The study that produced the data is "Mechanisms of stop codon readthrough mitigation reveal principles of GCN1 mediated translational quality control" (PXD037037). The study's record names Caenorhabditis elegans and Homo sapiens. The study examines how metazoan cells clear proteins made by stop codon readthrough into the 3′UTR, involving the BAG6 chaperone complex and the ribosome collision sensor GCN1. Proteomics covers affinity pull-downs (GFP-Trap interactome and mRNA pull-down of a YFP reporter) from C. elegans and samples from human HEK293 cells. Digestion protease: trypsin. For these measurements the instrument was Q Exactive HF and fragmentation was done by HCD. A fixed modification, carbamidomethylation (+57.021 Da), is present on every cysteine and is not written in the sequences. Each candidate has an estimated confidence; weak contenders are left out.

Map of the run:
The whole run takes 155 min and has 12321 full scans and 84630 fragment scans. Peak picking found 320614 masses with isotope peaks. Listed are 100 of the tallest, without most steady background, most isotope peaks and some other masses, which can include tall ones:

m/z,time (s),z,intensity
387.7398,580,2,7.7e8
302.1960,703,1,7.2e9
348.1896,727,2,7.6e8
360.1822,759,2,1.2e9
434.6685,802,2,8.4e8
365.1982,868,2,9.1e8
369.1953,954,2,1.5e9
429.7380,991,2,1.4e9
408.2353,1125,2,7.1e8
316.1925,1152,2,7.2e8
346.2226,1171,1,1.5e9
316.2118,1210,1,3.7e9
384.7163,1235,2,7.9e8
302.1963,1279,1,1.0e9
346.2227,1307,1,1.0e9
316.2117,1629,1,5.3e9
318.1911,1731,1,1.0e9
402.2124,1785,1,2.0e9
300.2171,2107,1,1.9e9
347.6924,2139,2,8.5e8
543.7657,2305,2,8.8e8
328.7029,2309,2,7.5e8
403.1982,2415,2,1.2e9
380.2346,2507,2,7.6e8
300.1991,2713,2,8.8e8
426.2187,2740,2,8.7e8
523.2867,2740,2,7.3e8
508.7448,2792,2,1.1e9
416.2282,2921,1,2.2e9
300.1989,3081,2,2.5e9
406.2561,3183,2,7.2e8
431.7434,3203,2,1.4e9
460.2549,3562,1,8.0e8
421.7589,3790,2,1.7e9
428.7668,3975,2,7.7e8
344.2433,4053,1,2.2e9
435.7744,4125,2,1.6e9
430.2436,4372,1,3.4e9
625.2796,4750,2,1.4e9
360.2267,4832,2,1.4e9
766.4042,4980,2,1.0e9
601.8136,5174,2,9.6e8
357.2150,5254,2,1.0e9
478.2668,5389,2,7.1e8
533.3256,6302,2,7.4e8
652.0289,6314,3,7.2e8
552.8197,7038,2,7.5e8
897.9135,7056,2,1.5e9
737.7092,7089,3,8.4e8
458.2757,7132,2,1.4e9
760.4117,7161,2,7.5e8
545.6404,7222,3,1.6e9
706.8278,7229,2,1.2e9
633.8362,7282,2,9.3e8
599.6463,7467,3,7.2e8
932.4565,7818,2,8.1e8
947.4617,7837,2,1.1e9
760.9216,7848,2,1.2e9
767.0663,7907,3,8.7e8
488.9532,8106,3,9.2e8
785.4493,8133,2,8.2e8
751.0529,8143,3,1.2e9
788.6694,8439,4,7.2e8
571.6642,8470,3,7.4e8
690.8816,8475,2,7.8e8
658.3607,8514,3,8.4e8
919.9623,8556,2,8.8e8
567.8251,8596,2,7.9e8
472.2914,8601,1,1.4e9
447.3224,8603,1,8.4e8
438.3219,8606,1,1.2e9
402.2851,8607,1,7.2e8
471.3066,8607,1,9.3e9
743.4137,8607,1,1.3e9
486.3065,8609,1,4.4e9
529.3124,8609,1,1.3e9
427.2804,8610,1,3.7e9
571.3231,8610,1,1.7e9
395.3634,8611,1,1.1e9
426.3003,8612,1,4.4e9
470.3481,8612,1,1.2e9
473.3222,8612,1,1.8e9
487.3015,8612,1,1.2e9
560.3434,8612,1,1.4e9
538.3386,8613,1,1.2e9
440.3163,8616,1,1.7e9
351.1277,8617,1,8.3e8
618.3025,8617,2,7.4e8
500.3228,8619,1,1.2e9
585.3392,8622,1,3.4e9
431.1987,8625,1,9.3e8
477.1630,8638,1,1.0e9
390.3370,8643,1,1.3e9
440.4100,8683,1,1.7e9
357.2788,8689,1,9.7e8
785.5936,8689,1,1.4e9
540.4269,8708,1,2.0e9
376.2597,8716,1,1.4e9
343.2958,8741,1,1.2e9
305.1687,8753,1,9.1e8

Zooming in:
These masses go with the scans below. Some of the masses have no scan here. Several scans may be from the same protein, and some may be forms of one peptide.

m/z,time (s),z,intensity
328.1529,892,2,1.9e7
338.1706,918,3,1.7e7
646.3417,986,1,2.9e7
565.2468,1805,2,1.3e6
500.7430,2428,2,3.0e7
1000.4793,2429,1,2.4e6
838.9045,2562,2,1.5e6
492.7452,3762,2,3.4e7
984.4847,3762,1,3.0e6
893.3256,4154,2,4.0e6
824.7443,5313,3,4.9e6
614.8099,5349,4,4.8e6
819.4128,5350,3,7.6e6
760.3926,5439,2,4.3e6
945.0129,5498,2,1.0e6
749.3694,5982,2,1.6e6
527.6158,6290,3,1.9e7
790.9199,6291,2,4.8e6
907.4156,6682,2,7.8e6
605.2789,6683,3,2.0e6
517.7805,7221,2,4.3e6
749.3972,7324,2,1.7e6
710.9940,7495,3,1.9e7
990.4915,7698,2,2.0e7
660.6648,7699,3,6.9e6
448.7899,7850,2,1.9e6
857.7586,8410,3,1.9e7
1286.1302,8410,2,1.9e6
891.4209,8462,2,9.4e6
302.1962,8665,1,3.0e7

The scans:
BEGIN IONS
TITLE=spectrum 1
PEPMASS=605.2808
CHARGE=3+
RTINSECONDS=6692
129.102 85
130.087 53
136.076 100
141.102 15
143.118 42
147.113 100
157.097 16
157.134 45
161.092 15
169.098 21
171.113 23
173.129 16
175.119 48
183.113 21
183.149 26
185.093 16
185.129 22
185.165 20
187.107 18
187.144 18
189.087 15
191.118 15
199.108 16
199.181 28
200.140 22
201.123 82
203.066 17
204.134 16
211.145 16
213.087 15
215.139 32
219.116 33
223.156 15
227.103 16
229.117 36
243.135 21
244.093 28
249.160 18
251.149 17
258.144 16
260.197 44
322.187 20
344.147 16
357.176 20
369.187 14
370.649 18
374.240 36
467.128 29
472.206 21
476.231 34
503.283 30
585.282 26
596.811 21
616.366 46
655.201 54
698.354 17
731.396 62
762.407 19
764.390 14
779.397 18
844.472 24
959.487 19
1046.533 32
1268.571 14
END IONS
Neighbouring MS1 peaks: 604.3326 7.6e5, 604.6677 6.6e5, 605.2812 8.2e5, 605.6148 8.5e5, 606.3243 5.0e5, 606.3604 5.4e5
Candidate peptides:
1) TSM[Oxidation]GM[Oxidation]DISDLDLENIK (prob. 99%)
Peak labels: y1-H2O at 129.102 | y1-NH3 at 130.087 | y1 at 147.113 | a2 at 161.092 | b2 at 189.087 | y2 at 260.197 | int. DLD at 344.147 | int. LEN at 357.176 | y3 at 374.240 | int. M[Oxidation]GM[Oxidation]D at 467.128 | int. DLEN at 472.206 | y4 at 503.283 | y5 at 616.366 | b6 at 655.201 | y6 at 731.396 | y7 at 844.472 | y9 at 1046.533

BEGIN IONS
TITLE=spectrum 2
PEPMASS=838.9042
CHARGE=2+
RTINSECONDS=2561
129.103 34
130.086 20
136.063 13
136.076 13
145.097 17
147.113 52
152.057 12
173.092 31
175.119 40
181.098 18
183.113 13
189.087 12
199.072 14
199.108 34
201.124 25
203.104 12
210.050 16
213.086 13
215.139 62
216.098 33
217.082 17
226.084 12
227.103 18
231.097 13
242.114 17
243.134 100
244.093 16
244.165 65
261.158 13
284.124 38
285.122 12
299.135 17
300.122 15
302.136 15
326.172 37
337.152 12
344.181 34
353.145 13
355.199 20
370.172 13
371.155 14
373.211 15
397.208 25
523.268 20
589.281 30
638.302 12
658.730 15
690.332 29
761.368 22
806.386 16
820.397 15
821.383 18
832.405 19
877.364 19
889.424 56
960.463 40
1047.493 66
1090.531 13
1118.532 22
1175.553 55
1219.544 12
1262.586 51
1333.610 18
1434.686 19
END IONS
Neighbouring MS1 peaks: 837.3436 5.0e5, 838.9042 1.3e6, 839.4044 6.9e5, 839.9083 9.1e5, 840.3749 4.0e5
Candidate peptides:
1) IETASGASAGAATSEEPK (prob. 99%)
Peak labels: y1-H2O at 129.103 | y1-NH3 at 130.086 | int. TA-CO at 145.097 | y1 at 147.113 | int. TA at 173.092 | int. TS at 189.087 | int. SE-H2O at 199.072 | int. EP-CO at 199.108 | int. ET-CO at 203.104 | int. ET-H2O at 213.086 | a2 at 215.139 | int. ASG at 216.098 | int. SE at 217.082 | int. EP at 227.103 | int. ET at 231.097 | b2 at 243.134 | y2 at 244.165 | int. ETA-H2O at 284.124 | int. ETA at 302.136 | b3-H2O at 326.172 | b3 at 344.181 | y3-H2O at 355.199 | y3 at 373.211 | b4-H2O at 397.208 | y5 at 589.281 | y6 at 690.332 | y7 at 761.368 | y8 at 832.405 | y9 at 889.424 | y10 at 960.463 | y11 at 1047.493 | y12 at 1118.532 | b14 at 1175.553 | y14 at 1262.586

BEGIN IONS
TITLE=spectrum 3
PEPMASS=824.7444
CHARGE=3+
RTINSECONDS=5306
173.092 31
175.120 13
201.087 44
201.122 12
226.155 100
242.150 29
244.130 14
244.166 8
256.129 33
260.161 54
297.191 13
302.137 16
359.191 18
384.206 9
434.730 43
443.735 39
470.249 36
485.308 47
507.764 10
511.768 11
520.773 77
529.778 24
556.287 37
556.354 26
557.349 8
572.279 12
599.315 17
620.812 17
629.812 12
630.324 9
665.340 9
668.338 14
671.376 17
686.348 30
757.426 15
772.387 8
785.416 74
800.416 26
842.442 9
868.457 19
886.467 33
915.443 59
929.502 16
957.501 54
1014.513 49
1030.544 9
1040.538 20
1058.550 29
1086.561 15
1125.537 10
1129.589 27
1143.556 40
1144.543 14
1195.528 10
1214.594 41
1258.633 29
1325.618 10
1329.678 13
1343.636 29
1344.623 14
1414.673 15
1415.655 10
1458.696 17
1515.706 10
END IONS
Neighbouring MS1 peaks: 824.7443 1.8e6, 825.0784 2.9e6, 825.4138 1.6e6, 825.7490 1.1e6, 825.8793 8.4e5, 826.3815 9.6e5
Candidate peptides:
1) RLAEESVTATAEAEVDEDAPKP[Oxidation]K (prob. 70%)
2) another sequence or form (prob. 30%)
Peak labels: int. TA at 173.092 | int. AE at 201.087 | int. VT at 201.122 | int. PK at 226.155 | y2-H2O at 242.150 | int. ATA at 244.130 | y2 at 260.161 | int. APK at 297.191 | int. TAE at 302.137 | int. SVTA at 359.191 | b7-H2O++ at 384.206 | b8-H2O++ at 434.730 | b8++ at 443.735 | b9-H2O++ at 470.249 | y4 at 485.308 | y9++ at 507.764 | b10-H2O++ at 520.773 | b10++ at 529.778 | b11-H2O++ at 556.287 | y5 at 556.354 | y10++ at 572.279 | b5 at 599.315 | b12-H2O++ at 620.812 | b12++ at 629.812 | b13++ at 665.340 | b6-H2O at 668.338 | y6 at 671.376 | b6 at 686.348 | a7 at 757.426 | b7 at 785.416 | y7 at 800.416 | b8-H2O at 868.457 | b8 at 886.467 | y8 at 915.443 | a9 at 929.502 | b9 at 957.501 | y9 at 1014.513 | b10-H2O at 1040.538 | b10 at 1058.550 | y10-H2O at 1125.537 | b11 at 1129.589 | y10 at 1143.556 | y11 at 1214.594 | b12 at 1258.633 | y12-H2O at 1325.618 | b13 at 1329.678 | y12 at 1343.636 | y13 at 1414.673 | b14 at 1458.696 | y14 at 1515.706

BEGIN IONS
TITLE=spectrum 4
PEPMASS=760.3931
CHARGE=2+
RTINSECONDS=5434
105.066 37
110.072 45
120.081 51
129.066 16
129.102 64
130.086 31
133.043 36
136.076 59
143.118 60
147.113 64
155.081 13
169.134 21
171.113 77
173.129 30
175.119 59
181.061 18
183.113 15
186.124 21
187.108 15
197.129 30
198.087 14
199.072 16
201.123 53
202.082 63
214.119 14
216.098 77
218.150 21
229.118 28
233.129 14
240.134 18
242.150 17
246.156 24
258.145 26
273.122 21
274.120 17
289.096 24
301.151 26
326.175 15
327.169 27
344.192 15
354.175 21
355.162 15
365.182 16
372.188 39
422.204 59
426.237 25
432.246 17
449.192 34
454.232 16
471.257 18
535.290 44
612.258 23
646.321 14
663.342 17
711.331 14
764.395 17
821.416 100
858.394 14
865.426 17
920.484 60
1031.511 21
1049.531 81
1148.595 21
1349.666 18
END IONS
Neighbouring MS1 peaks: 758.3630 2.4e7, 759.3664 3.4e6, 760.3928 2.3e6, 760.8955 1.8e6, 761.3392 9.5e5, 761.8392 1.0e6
Candidate peptides: no peptide assigned

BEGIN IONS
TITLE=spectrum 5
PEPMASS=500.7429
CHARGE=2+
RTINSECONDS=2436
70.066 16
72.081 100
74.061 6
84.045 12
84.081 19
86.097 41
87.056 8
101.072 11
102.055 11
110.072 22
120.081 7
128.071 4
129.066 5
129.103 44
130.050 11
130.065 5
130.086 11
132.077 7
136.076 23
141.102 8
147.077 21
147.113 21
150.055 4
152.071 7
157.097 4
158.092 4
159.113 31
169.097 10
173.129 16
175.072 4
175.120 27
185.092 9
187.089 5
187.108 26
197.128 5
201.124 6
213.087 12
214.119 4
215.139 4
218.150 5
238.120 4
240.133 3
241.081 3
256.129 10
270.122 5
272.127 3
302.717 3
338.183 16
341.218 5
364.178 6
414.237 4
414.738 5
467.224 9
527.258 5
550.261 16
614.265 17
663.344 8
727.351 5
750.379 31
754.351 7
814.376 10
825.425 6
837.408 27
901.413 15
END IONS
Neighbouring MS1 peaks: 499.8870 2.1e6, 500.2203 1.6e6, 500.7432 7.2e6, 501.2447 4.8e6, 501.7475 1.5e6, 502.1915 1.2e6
Candidate peptides:
1) VSSLM[Oxidation]EYR (prob. 99%)
Peak labels: immonium V at 72.081 | immonium E-H2O at 84.045 | immonium L/I at 86.097 | immonium E at 102.055 | immonium Y at 136.076 | int. SS-CO at 147.077 | y1-NH3 at 158.092 | a2 at 159.113 | b2-H2O at 169.097 | int. SL-CO at 173.129 | int. SS at 175.072 | y1 at 175.120 | b2 at 187.108 | int. SL at 201.124 | b3-H2O at 256.129 | y2 at 338.183 | y5++ at 364.178 | y3 at 467.224 | y4-CH4SO at 550.261 | y4 at 614.265 | y5-CH4SO at 663.344 | y5 at 727.351 | y6-CH4SO at 750.379 | y6 at 814.376 | y7-CH4SO at 837.408 | y7 at 901.413

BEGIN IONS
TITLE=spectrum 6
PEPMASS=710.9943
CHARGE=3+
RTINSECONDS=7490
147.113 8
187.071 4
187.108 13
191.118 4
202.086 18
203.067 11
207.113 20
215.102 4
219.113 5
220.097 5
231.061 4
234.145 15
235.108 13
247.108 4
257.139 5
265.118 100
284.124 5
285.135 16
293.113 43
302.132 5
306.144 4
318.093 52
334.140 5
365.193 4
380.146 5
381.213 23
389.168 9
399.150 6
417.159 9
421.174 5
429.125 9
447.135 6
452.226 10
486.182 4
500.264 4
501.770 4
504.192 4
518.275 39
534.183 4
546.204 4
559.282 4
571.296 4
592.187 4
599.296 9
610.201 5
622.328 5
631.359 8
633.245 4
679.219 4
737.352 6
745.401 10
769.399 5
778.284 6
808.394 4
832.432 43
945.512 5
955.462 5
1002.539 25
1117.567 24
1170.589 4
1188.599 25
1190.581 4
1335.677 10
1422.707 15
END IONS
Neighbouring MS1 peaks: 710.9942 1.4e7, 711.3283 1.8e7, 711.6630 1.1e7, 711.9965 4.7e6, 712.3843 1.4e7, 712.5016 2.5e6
Candidate peptides:
1) YESDDVSFADGISNIHFSK (prob. 99%)
Peak labels: y1 at 147.113 | int. AD at 187.071 | int. VS at 187.108 | int. FA-CO at 191.118 | int. SD at 203.067 | int. SF-CO at 207.113 | int. DV at 215.102 | int. FA at 219.113 | int. DD at 231.061 | y2 at 234.145 | int. SF at 235.108 | int. HF-CO at 257.139 | a2 at 265.118 | int. HF at 285.135 | b2 at 293.113 | int. SFA at 306.144 | int. SDD at 318.093 | int. FAD at 334.140 | int. NIH at 365.193 | b3 at 380.146 | y3 at 381.213 | int. SDDV at 417.159 | int. SFAD at 421.174 | int. ESDD at 447.135 | int. SNIH at 452.226 | y4-H2O at 500.264 | y9++ at 501.770 | y4 at 518.275 | y10++ at 559.282 | b5-H2O at 592.187 | b5 at 610.201 | y5 at 631.359 | y6 at 745.401 | b7-H2O at 778.284 | y7 at 832.432 | y8 at 945.512 | y9 at 1002.539 | y10 at 1117.567 | y11-H2O at 1170.589 | y11 at 1188.599 | y12 at 1335.677 | y13 at 1422.707

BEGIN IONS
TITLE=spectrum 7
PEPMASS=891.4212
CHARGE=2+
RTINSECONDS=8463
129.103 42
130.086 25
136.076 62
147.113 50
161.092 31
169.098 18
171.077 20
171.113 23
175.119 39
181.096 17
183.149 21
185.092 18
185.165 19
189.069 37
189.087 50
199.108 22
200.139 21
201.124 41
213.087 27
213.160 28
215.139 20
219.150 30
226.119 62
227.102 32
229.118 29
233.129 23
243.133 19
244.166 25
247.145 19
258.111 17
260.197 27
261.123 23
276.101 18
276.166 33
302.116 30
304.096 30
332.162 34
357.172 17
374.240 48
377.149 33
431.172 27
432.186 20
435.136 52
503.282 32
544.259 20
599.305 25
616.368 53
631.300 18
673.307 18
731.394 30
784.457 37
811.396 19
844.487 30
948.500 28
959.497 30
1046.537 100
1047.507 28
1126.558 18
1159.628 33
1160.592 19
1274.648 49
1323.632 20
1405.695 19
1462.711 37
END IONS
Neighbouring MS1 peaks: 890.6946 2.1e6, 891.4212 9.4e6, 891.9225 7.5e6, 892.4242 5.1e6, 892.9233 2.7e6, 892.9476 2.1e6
Compared with scan 1, the neutral mass is about 31.99 Da lighter. The peaks in common include scan 1's b2, y1, y2, y3, y4, y5, y6 and y9.
Candidate peptides:
1) TSMGMDISDLDLENIK (prob. 99%)
Peak labels: y1-H2O at 129.103 | y1-NH3 at 130.086 | y1 at 147.113 | a2 at 161.092 | b2-H2O at 171.077 | b2 at 189.087 | y2 at 260.197 | int. SMG at 276.101 | b3-H2O at 302.116 | int. GMD at 304.096 | y3 at 374.240 | b4 at 377.149 | int. MGMD at 435.136 | y4 at 503.282 | y5 at 616.368 | y6 at 731.394 | y8 at 959.497 | y9 at 1046.537 | y10 at 1159.628 | y11 at 1274.648 | y12 at 1405.695 | y13 at 1462.711

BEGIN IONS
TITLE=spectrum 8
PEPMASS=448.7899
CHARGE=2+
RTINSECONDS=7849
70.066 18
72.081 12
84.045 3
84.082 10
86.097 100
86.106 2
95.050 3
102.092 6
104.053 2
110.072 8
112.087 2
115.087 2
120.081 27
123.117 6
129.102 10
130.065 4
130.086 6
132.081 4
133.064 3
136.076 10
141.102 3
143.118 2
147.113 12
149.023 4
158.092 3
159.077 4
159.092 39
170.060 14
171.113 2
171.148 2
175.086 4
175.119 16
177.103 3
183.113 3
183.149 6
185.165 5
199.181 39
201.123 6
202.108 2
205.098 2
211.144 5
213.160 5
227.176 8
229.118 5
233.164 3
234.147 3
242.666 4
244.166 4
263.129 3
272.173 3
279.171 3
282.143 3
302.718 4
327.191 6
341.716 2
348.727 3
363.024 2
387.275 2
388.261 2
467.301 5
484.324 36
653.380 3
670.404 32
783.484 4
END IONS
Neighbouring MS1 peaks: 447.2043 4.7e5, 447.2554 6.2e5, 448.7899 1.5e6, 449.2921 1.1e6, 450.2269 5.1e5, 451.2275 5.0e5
Candidate peptides:
1) IIWPLVR (prob. 80%)
2) another sequence or form (prob. 20%)
Peak labels: immonium P at 70.066 | immonium V at 72.081 | immonium L/I at 86.097 | immonium R-NH3 at 112.087 | y1-NH3 at 158.092 | immonium W at 159.092 | y1 at 175.119 | int. PL-CO at 183.149 | int. LV-CO at 185.165 | a2 at 199.181 | int. PL at 211.144 | int. LV at 213.160 | b2 at 227.176 | y4++ at 242.666 | y5-NH3++ at 327.191 | y3 at 387.275 | y4-NH3 at 467.301 | y4 at 484.324 | y5-NH3 at 653.380 | y5 at 670.404 | y6 at 783.484

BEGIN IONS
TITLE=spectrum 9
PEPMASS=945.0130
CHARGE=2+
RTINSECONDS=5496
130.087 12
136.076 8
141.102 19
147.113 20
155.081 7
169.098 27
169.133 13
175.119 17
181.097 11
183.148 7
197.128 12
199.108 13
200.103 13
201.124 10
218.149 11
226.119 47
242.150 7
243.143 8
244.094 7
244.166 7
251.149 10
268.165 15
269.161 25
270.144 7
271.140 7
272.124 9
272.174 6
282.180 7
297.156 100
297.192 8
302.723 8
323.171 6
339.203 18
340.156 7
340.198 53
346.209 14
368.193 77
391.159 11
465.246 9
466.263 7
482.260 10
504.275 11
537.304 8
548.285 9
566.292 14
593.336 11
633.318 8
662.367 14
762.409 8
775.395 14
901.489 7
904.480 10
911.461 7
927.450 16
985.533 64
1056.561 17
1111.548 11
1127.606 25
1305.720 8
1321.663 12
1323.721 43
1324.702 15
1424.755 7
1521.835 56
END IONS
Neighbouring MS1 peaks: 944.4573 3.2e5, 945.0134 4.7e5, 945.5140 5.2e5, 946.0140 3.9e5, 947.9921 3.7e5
Candidate peptides:
1) PAGAAPTPVAAPIAAESAGAAK (prob. 99%)
Peak labels: y1-NH3 at 130.087 | a2 at 141.102 | y1 at 147.113 | b2 at 169.098 | int. PV-CO at 169.133 | int. PT-H2O at 181.097 | int. PV at 197.128 | int. PT at 199.108 | int. AGA at 200.103 | y2-NH3 at 201.124 | y2 at 218.149 | b3 at 226.119 | int. VAA at 242.150 | int. PVA at 268.165 | a4 at 269.161 | int. APT at 270.144 | int. AGAA at 271.140 | int. AAE at 272.124 | int. API at 282.180 | b4 at 297.156 | int. PVAA at 339.203 | a5 at 340.198 | y4 at 346.209 | b5 at 368.193 | b6 at 465.246 | int. PTPVA at 466.263 | int. PIAAE at 482.260 | y6 at 504.275 | int. PTPVAA at 537.304 | b7-H2O at 548.285 | b7 at 566.292 | y7 at 633.318 | y15++ at 662.367 | b9 at 762.409 | y9 at 775.395 | b11 at 904.480 | y11 at 985.533 | y12 at 1056.561 | y13 at 1127.606 | y15-H2O at 1305.720 | y15 at 1323.721 | y16 at 1424.755 | y17 at 1521.835

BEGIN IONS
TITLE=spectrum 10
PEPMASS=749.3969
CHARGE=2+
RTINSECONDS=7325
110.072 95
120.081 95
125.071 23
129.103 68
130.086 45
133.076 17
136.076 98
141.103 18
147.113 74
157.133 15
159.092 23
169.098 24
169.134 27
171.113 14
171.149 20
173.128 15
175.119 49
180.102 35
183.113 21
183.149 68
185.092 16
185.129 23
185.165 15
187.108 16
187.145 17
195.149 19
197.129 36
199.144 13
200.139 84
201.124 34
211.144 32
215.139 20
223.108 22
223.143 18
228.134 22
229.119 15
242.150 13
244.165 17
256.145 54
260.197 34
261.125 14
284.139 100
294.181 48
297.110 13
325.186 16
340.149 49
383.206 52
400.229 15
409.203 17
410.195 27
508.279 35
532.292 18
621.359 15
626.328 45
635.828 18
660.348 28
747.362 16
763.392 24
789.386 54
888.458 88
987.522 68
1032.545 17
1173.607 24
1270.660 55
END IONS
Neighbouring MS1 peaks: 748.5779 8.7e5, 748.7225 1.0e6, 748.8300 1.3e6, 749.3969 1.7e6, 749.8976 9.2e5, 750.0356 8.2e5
Candidate peptides:
1) NLPWVVEQATNAR (prob. 99%)
Peak labels: immonium W at 159.092 | y1 at 175.119 | a2 at 200.139 | b2 at 228.134 | b3 at 325.186 | int. PWV at 383.206 | y5 at 532.292 | y11++ at 635.828 | y6 at 660.348 | y7 at 789.386 | y8 at 888.458 | y9 at 987.522 | y10 at 1173.607 | y11 at 1270.660

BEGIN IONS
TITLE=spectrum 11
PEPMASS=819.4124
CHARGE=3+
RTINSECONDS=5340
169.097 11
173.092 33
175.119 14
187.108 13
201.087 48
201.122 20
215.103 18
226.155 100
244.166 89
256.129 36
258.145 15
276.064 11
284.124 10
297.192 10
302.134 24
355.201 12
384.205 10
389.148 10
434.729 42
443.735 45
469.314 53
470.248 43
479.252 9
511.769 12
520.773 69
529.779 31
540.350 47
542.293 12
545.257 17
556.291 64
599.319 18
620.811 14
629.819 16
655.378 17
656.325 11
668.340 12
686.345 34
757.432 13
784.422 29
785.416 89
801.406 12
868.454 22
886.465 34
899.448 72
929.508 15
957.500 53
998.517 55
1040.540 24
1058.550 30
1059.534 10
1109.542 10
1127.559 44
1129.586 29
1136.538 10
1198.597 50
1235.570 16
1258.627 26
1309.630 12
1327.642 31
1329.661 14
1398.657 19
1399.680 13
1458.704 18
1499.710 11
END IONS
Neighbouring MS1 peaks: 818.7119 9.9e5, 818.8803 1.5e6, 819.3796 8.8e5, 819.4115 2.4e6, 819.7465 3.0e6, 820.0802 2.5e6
Candidate peptides:
1) RLAEESVTATAEAEVDEDAPKPK (prob. 99%)
Peak labels: int. AP at 169.097 | int. TA at 173.092 | int. SV at 187.108 | int. AE at 201.087 | int. VT at 201.122 | int. VD at 215.103 | y2-H2O at 226.155 | y2 at 244.166 | int. DAP at 284.124 | int. APK at 297.192 | int. TAE at 302.134 | b7-H2O++ at 384.205 | b8-H2O++ at 434.729 | b8++ at 443.735 | y4 at 469.314 | b9-H2O++ at 470.248 | b9++ at 479.252 | b10-H2O++ at 520.773 | b10++ at 529.779 | y5 at 540.350 | b11-H2O++ at 556.291 | b5 at 599.319 | b12-H2O++ at 620.811 | b12++ at 629.819 | y6 at 655.378 | b13-H2O++ at 656.325 | b6-H2O at 668.340 | b6 at 686.345 | y7 at 784.422 | b7 at 785.416 | b8-H2O at 868.454 | b8 at 886.465 | y8 at 899.448 | a9 at 929.508 | b9 at 957.500 | y9 at 998.517 | b10-H2O at 1040.540 | b10 at 1058.550 | y10-H2O at 1109.542 | y10 at 1127.559 | b11 at 1129.586 | y11 at 1198.597 | b12 at 1258.627 | y12-H2O at 1309.630 | y12 at 1327.642 | b13 at 1329.661 | b14 at 1458.704 | y14 at 1499.710

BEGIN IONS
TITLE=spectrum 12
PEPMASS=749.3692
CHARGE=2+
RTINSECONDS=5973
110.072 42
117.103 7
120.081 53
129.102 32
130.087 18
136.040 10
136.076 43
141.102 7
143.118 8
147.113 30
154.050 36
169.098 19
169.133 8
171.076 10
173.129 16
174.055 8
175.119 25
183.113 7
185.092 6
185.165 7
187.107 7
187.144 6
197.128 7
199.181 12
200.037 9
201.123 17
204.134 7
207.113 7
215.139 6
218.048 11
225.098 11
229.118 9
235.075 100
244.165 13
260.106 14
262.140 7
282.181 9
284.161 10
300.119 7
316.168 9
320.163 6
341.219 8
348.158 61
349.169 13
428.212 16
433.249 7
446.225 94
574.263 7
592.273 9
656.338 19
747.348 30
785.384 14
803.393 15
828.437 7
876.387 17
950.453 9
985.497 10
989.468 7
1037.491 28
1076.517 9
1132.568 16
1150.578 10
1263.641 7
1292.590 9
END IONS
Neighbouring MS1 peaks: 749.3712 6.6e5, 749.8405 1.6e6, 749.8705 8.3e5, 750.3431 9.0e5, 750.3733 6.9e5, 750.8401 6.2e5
Candidate peptides:
1) SM[Oxidation]LISFGSNVPSDK (prob. 99%)
Peak labels: immonium F at 120.081 | y1-H2O at 129.102 | y1-NH3 at 130.087 | y1 at 147.113 | int. VP-CO at 169.133 | b2-CH4SO at 171.076 | int. IS-CO at 173.129 | int. IS-H2O at 183.113 | int. PS at 185.092 | int. VP at 197.128 | int. IS at 201.123 | b2 at 235.075 | y2 at 262.140 | b3-CH4SO at 284.161 | int. PSD at 300.119 | a3 at 320.163 | b3 at 348.158 | y3 at 349.169 | y4-H2O at 428.212 | y4 at 446.225 | y8-H2O at 785.384 | y8 at 803.393 | y9 at 950.453 | y10 at 1037.491 | y11-H2O at 1132.568 | y11 at 1150.578

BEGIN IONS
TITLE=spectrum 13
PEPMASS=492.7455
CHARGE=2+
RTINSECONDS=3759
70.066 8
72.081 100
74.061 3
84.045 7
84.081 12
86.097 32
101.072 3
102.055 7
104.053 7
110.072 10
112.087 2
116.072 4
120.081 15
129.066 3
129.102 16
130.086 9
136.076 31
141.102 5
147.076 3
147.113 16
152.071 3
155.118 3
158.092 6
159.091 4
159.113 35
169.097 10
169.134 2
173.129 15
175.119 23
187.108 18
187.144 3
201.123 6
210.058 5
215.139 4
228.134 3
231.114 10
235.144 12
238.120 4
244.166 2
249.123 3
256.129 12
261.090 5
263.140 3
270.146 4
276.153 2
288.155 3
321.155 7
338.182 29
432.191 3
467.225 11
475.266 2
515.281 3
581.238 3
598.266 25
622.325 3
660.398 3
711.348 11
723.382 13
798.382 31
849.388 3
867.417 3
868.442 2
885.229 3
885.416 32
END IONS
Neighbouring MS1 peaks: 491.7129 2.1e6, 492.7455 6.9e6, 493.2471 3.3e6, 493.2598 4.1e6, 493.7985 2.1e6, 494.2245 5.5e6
Compared with scan 5, the neutral mass is about 15.99 Da lighter. The peaks in common include that scan's b2, y1, y2 and y3. Shifted by that mass: that scan's y4 to 598.266, y5 to 711.348, y6 to 798.382, y7 to 885.416.
Candidate peptides:
1) VSSLMEYR (prob. 99%)
Peak labels: immonium V at 72.081 | immonium E-H2O at 84.045 | immonium L/I at 86.097 | immonium E at 102.055 | immonium M at 104.053 | immonium R-NH3 at 112.087 | immonium Y at 136.076 | y1-NH3 at 158.092 | a2 at 159.113 | b2-H2O at 169.097 | int. SL-CO at 173.129 | y1 at 175.119 | b2 at 187.108 | int. SL at 201.123 | b3-H2O at 256.129 | int. ME at 261.090 | int. SSL-H2O at 270.146 | int. SSL at 288.155 | y2-NH3 at 321.155 | y2 at 338.182 | y3 at 467.225 | y4-NH3 at 581.238 | y4 at 598.266 | y5 at 711.348 | y6 at 798.382 | y7 at 885.416

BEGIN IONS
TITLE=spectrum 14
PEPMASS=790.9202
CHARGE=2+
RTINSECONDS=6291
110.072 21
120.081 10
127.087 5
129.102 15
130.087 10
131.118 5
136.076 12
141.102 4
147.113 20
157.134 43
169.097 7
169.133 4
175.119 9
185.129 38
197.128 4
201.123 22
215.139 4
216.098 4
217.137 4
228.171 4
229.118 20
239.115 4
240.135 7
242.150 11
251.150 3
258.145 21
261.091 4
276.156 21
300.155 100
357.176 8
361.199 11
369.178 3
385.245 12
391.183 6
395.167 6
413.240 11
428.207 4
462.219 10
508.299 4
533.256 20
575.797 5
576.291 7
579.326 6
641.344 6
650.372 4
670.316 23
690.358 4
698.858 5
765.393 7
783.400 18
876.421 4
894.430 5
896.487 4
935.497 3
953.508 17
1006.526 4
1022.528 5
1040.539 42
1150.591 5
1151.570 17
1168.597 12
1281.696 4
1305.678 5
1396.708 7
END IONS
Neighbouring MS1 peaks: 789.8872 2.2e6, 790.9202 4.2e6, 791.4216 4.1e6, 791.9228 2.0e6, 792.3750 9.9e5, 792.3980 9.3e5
Candidate peptides:
1) ALDLQSGILHAADEK (prob. 99%)
Peak labels: immonium H at 110.072 | y1-H2O at 129.102 | y1-NH3 at 130.087 | y1 at 147.113 | a2 at 157.134 | b2 at 185.129 | int. LD-CO at 201.123 | int. QS at 216.098 | int. LD at 229.118 | int. LQ at 242.150 | int. LH at 251.150 | y2-H2O at 258.145 | y2 at 276.156 | b3 at 300.155 | int. DLQ at 357.176 | a4 at 385.245 | y3 at 391.183 | int. HAAD at 395.167 | b4 at 413.240 | y4 at 462.219 | y5 at 533.256 | y11-H2O++ at 575.797 | y11-NH3++ at 576.291 | y12++ at 641.344 | y6 at 670.316 | y13++ at 698.858 | y7-H2O at 765.393 | y7 at 783.400 | y8 at 896.487 | y9-H2O at 935.497 | y9 at 953.508 | y10-H2O at 1022.528 | y10 at 1040.539 | y11-H2O at 1150.591 | y11-NH3 at 1151.570 | y11 at 1168.597 | b13 at 1305.678 | y13 at 1396.708

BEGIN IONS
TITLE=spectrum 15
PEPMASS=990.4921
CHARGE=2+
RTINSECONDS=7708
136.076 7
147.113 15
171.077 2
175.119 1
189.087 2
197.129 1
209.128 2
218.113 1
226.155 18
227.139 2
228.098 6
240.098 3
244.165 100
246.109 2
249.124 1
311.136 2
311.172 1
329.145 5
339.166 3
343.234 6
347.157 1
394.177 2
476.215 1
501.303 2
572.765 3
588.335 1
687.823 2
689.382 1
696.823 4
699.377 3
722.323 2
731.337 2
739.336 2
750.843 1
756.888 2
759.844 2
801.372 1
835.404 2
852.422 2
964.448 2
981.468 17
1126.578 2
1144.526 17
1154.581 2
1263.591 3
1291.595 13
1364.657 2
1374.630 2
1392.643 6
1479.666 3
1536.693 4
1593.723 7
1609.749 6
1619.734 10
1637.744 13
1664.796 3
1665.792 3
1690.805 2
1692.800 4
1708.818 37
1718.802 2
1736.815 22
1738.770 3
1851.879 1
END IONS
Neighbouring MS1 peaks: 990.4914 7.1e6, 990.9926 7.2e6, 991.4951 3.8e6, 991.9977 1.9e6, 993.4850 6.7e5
Candidate peptides:
1) [Gln->pyro-Glu]-QQVEDRLEYFTSGTVPK (prob. 99%)
Peak labels: immonium Y at 136.076 | y1 at 147.113 | int. TS-H2O at 171.077 | int. TS at 189.087 | int. VP at 197.129 | y2-H2O at 226.155 | y2-NH3 at 227.139 | int. TSG-H2O at 228.098 | b2 at 240.098 | y2 at 244.165 | int. TSG at 246.109 | int. FT at 249.124 | a3 at 311.172 | b3 at 339.166 | y3 at 343.234 | int. TSGT at 347.157 | y5 at 501.303 | b9++ at 572.765 | y6 at 588.335 | b11-H2O++ at 687.823 | y7 at 689.382 | b11++ at 696.823 | y12++ at 699.377 | b12-H2O++ at 731.337 | b6 at 739.336 | y13++ at 756.888 | b13-H2O++ at 759.844 | b7 at 852.422 | b8 at 981.468 | b9 at 1144.526 | b10 at 1291.595 | b11-H2O at 1374.630 | b11 at 1392.643 | b12 at 1479.666 | b13 at 1536.693 | a14 at 1609.749 | b14-H2O at 1619.734 | b14 at 1637.744 | a15 at 1708.818 | b15-H2O at 1718.802 | b15 at 1736.815

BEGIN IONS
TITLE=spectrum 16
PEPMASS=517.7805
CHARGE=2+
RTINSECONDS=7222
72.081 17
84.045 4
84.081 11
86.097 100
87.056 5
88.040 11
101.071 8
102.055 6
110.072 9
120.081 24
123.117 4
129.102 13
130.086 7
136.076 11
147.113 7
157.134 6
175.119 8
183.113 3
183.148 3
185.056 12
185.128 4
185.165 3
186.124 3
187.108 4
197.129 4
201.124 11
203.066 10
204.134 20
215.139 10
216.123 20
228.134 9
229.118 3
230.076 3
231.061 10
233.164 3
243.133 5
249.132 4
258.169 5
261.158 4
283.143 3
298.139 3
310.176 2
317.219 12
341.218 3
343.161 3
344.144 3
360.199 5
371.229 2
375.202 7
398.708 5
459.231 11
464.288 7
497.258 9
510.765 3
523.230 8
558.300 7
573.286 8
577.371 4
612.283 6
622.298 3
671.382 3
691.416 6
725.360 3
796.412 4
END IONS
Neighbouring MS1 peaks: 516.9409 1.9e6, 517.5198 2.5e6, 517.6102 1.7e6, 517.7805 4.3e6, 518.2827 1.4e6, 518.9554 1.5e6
Candidate peptides:
1) DDLNLFIGK (prob. 99%)
Peak labels: immonium K-NH3 at 84.081 | immonium L/I at 86.097 | immonium N at 87.056 | a1 at 88.040 | immonium F at 120.081 | y1-H2O at 129.102 | y1-NH3 at 130.086 | y1 at 147.113 | y2-H2O at 186.124 | y2-NH3 at 187.108 | int. DL-CO at 201.124 | a2 at 203.066 | y2 at 204.134 | int. LN at 228.134 | int. DL at 229.118 | b2 at 231.061 | int. LF-CO at 233.164 | int. LF at 261.158 | y3 at 317.219 | int. LNL at 341.218 | int. DLN at 343.161 | b3 at 344.144 | int. NLF at 375.202 | y4 at 464.288 | y5 at 577.371 | y6 at 691.416

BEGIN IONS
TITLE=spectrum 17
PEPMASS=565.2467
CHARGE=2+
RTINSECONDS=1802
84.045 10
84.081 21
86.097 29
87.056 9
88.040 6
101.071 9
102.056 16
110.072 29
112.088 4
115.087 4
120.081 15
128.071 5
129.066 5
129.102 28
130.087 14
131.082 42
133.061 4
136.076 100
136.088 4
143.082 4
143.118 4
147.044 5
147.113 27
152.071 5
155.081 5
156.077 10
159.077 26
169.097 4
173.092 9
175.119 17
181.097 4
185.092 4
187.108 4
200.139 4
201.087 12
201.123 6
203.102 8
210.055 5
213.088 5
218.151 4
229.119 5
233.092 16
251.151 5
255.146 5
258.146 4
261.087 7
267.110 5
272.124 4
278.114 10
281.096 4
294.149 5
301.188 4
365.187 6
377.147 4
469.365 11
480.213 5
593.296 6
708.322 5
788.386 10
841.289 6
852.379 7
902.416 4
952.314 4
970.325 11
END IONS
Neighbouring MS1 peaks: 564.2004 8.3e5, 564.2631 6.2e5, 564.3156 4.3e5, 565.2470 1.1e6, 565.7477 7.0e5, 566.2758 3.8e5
Candidate peptides:
1) YNGSDLDAM[Oxidation]K (prob. 99%)
Peak labels: immonium K-NH3 at 84.081 | immonium L/I at 86.097 | immonium N at 87.056 | immonium D at 88.040 | y1-H2O at 129.102 | y1-NH3 at 130.087 | immonium Y at 136.076 | y1 at 147.113 | b2-NH3 at 261.087 | b2 at 278.114 | y2 at 294.149 | y3-CH4SO at 301.188 | y3 at 365.187 | y4 at 480.213 | y5 at 593.296 | y6 at 708.322 | y8 at 852.379 | y9-CH4SO at 902.416

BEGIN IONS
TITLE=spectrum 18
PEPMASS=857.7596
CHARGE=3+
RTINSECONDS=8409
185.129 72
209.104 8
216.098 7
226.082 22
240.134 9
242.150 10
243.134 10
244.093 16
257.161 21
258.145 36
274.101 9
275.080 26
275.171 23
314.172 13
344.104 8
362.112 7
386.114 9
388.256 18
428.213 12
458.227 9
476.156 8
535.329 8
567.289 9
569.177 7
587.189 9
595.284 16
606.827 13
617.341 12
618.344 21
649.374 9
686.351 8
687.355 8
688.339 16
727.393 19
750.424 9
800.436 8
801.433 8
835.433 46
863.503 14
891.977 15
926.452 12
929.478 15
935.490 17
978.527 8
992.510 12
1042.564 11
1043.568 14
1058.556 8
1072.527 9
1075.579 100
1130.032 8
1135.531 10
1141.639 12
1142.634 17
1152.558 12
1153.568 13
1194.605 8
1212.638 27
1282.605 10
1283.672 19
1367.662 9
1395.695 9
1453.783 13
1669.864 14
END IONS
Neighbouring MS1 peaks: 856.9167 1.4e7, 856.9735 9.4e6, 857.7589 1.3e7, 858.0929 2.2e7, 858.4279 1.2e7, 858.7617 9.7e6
Candidate peptides:
1) ALENCNSISEGLAHPDLTNFLQK (prob. 99%)
Peak labels: b2 at 185.129 | int. AH at 209.104 | int. TN at 216.098 | int. EN-H2O at 226.082 | int. LQ at 242.150 | int. LE at 243.134 | int. EN at 244.093 | y2-H2O at 257.161 | y2-NH3 at 258.145 | int. NC at 275.080 | y2 at 275.171 | b3 at 314.172 | int. CNS-H2O at 344.104 | int. CNS at 362.112 | y3 at 388.256 | b4 at 428.213 | int. NCNS at 476.156 | y4 at 535.329 | y10++ at 606.827 | y5 at 649.374 | y13++ at 727.393 | y6 at 750.424 | y15++ at 835.433 | y7 at 863.503 | y16++ at 891.977 | y17++ at 935.490 | y8 at 978.527 | y18++ at 992.510 | y9-NH3 at 1058.556 | y19++ at 1072.527 | y9 at 1075.579 | y10 at 1212.638 | y11 at 1283.672 | y13 at 1453.783 | y15 at 1669.864

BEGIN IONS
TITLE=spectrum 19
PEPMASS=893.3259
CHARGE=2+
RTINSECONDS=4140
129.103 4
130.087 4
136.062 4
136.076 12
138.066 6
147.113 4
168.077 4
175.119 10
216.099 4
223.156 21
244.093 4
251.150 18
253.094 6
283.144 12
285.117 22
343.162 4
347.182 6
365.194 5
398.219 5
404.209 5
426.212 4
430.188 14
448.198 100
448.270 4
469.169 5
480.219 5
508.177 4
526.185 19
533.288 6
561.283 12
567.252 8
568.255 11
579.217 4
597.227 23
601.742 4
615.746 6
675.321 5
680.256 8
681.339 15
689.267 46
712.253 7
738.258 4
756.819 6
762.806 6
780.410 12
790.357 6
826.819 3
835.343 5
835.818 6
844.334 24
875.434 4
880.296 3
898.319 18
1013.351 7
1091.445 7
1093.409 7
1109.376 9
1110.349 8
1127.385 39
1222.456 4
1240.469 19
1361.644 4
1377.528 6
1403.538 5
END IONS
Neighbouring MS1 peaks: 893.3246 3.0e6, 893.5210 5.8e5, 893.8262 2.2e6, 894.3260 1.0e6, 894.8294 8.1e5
Candidate peptides: none found

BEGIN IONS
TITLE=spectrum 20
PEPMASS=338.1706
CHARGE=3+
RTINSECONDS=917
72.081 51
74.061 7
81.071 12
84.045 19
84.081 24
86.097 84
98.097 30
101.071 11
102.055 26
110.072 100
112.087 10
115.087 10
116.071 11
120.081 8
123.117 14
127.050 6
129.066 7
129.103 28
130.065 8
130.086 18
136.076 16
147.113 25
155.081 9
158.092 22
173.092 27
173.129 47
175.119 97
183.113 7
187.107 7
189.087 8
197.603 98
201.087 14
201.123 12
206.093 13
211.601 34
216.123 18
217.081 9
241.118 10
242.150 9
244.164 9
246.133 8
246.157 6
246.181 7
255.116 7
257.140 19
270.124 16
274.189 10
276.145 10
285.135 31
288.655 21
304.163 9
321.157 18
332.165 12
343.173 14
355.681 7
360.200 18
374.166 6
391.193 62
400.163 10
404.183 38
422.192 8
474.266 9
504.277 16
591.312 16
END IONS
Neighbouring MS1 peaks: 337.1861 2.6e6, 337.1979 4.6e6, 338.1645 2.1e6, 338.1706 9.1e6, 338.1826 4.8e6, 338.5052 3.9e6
Candidate peptides:
1) HFHSLSER (prob. 99%)
Peak labels: immonium E-H2O at 84.045 | immonium L/I at 86.097 | immonium E at 102.055 | immonium H at 110.072 | immonium R-NH3 at 112.087 | immonium F at 120.081 | y1-NH3 at 158.092 | int. SL-CO at 173.129 | y1 at 175.119 | int. SL-H2O at 183.113 | int. SE-CO at 189.087 | int. SL at 201.123 | b3++ at 211.601 | int. SE at 217.081 | b4++ at 255.116 | a2 at 257.140 | b2 at 285.135 | y2 at 304.163 | p-H2O+++ at 332.165 | y6-H2O++ at 355.681 | y3-NH3 at 374.166 | y3 at 391.193 | b3-H2O at 404.183 | b3 at 422.192 | y4 at 504.277 | y5 at 591.312

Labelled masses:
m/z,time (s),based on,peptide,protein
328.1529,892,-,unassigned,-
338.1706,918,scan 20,HFHSLSER,rpn-6.1
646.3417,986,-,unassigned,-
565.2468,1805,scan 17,YNGSDLDAM[Oxidation]K,rpn-6.1
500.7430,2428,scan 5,VSSLM[Oxidation]EYR,nol-56
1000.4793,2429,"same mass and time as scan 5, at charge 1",VSSLM[Oxidation]EYR,nol-56
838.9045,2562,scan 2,IETASGASAGAATSEEPK,sut-2
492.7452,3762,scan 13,VSSLMEYR,nol-56
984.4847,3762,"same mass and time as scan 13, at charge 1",VSSLMEYR,nol-56
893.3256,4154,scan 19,unassigned,-
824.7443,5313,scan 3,RLAEESVTATAEAEVDEDAPKP[Oxidation]K (uncertain),"nol-56, if the peptide is right"
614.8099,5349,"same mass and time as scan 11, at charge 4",RLAEESVTATAEAEVDEDAPKPK,nol-56
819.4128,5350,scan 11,RLAEESVTATAEAEVDEDAPKPK,nol-56
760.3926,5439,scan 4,unassigned,-
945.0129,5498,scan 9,PAGAAPTPVAAPIAAESAGAAK,sut-2
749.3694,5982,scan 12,SM[Oxidation]LISFGSNVPSDK,ugt-26
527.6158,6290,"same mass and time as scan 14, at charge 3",ALDLQSGILHAADEK,rpn-6.1
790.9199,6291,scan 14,ALDLQSGILHAADEK,rpn-6.1
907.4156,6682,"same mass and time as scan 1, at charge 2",TSM[Oxidation]GM[Oxidation]DISDLDLENIK,nol-56
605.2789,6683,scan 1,TSM[Oxidation]GM[Oxidation]DISDLDLENIK,nol-56
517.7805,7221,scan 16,DDLNLFIGK,sut-2
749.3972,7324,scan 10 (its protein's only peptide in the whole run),NLPWVVEQATNAR,coq-4 (rests on one peptide)
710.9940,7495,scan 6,YESDDVSFADGISNIHFSK,ugt-26
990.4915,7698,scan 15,[Gln->pyro-Glu]-QQVEDRLEYFTSGTVPK,nol-56
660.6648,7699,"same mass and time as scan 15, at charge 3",[Gln->pyro-Glu]-QQVEDRLEYFTSGTVPK,nol-56
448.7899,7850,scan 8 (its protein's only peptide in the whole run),IIWPLVR (uncertain),"athp-1, if the peptide is right (rests on one peptide)"
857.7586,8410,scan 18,ALENCNSISEGLAHPDLTNFLQK,nol-56
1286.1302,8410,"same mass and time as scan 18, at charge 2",ALENCNSISEGLAHPDLTNFLQK,nol-56
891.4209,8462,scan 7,TSMGMDISDLDLENIK,nol-56
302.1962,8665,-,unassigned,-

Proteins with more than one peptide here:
- Scans 1, 5, 7, 11, 13, 15 and 18: 5 peptides of Nucleolar protein 56 (nol-56, Q21276). These scans cover residues 62-84, 256-271, 277-284, 405-421 and 454-476 of its 486 residues. Scan 3 may belong here too.
- Scans 2, 9 and 16: 3 peptides of Zinc finger CCCH domain-containing protein 14 (sut-2, Q95XU6). These scans cover residues 54-62, 363-380 and 710-731 of its 740 residues.
- Scans 6 and 12: 2 peptides of UDP-glucuronosyltransferase (ugt-26, H2KYQ0). These scans cover residues 303-316 and 341-359 of its 529 residues.
- Scans 14, 17 and 20: 3 peptides of Probable 26S proteasome regulatory subunit rpn-6.1 (rpn-6.1, Q20938). These scans cover residues 224-238, 295-304 and 338-345 of its 438 residues.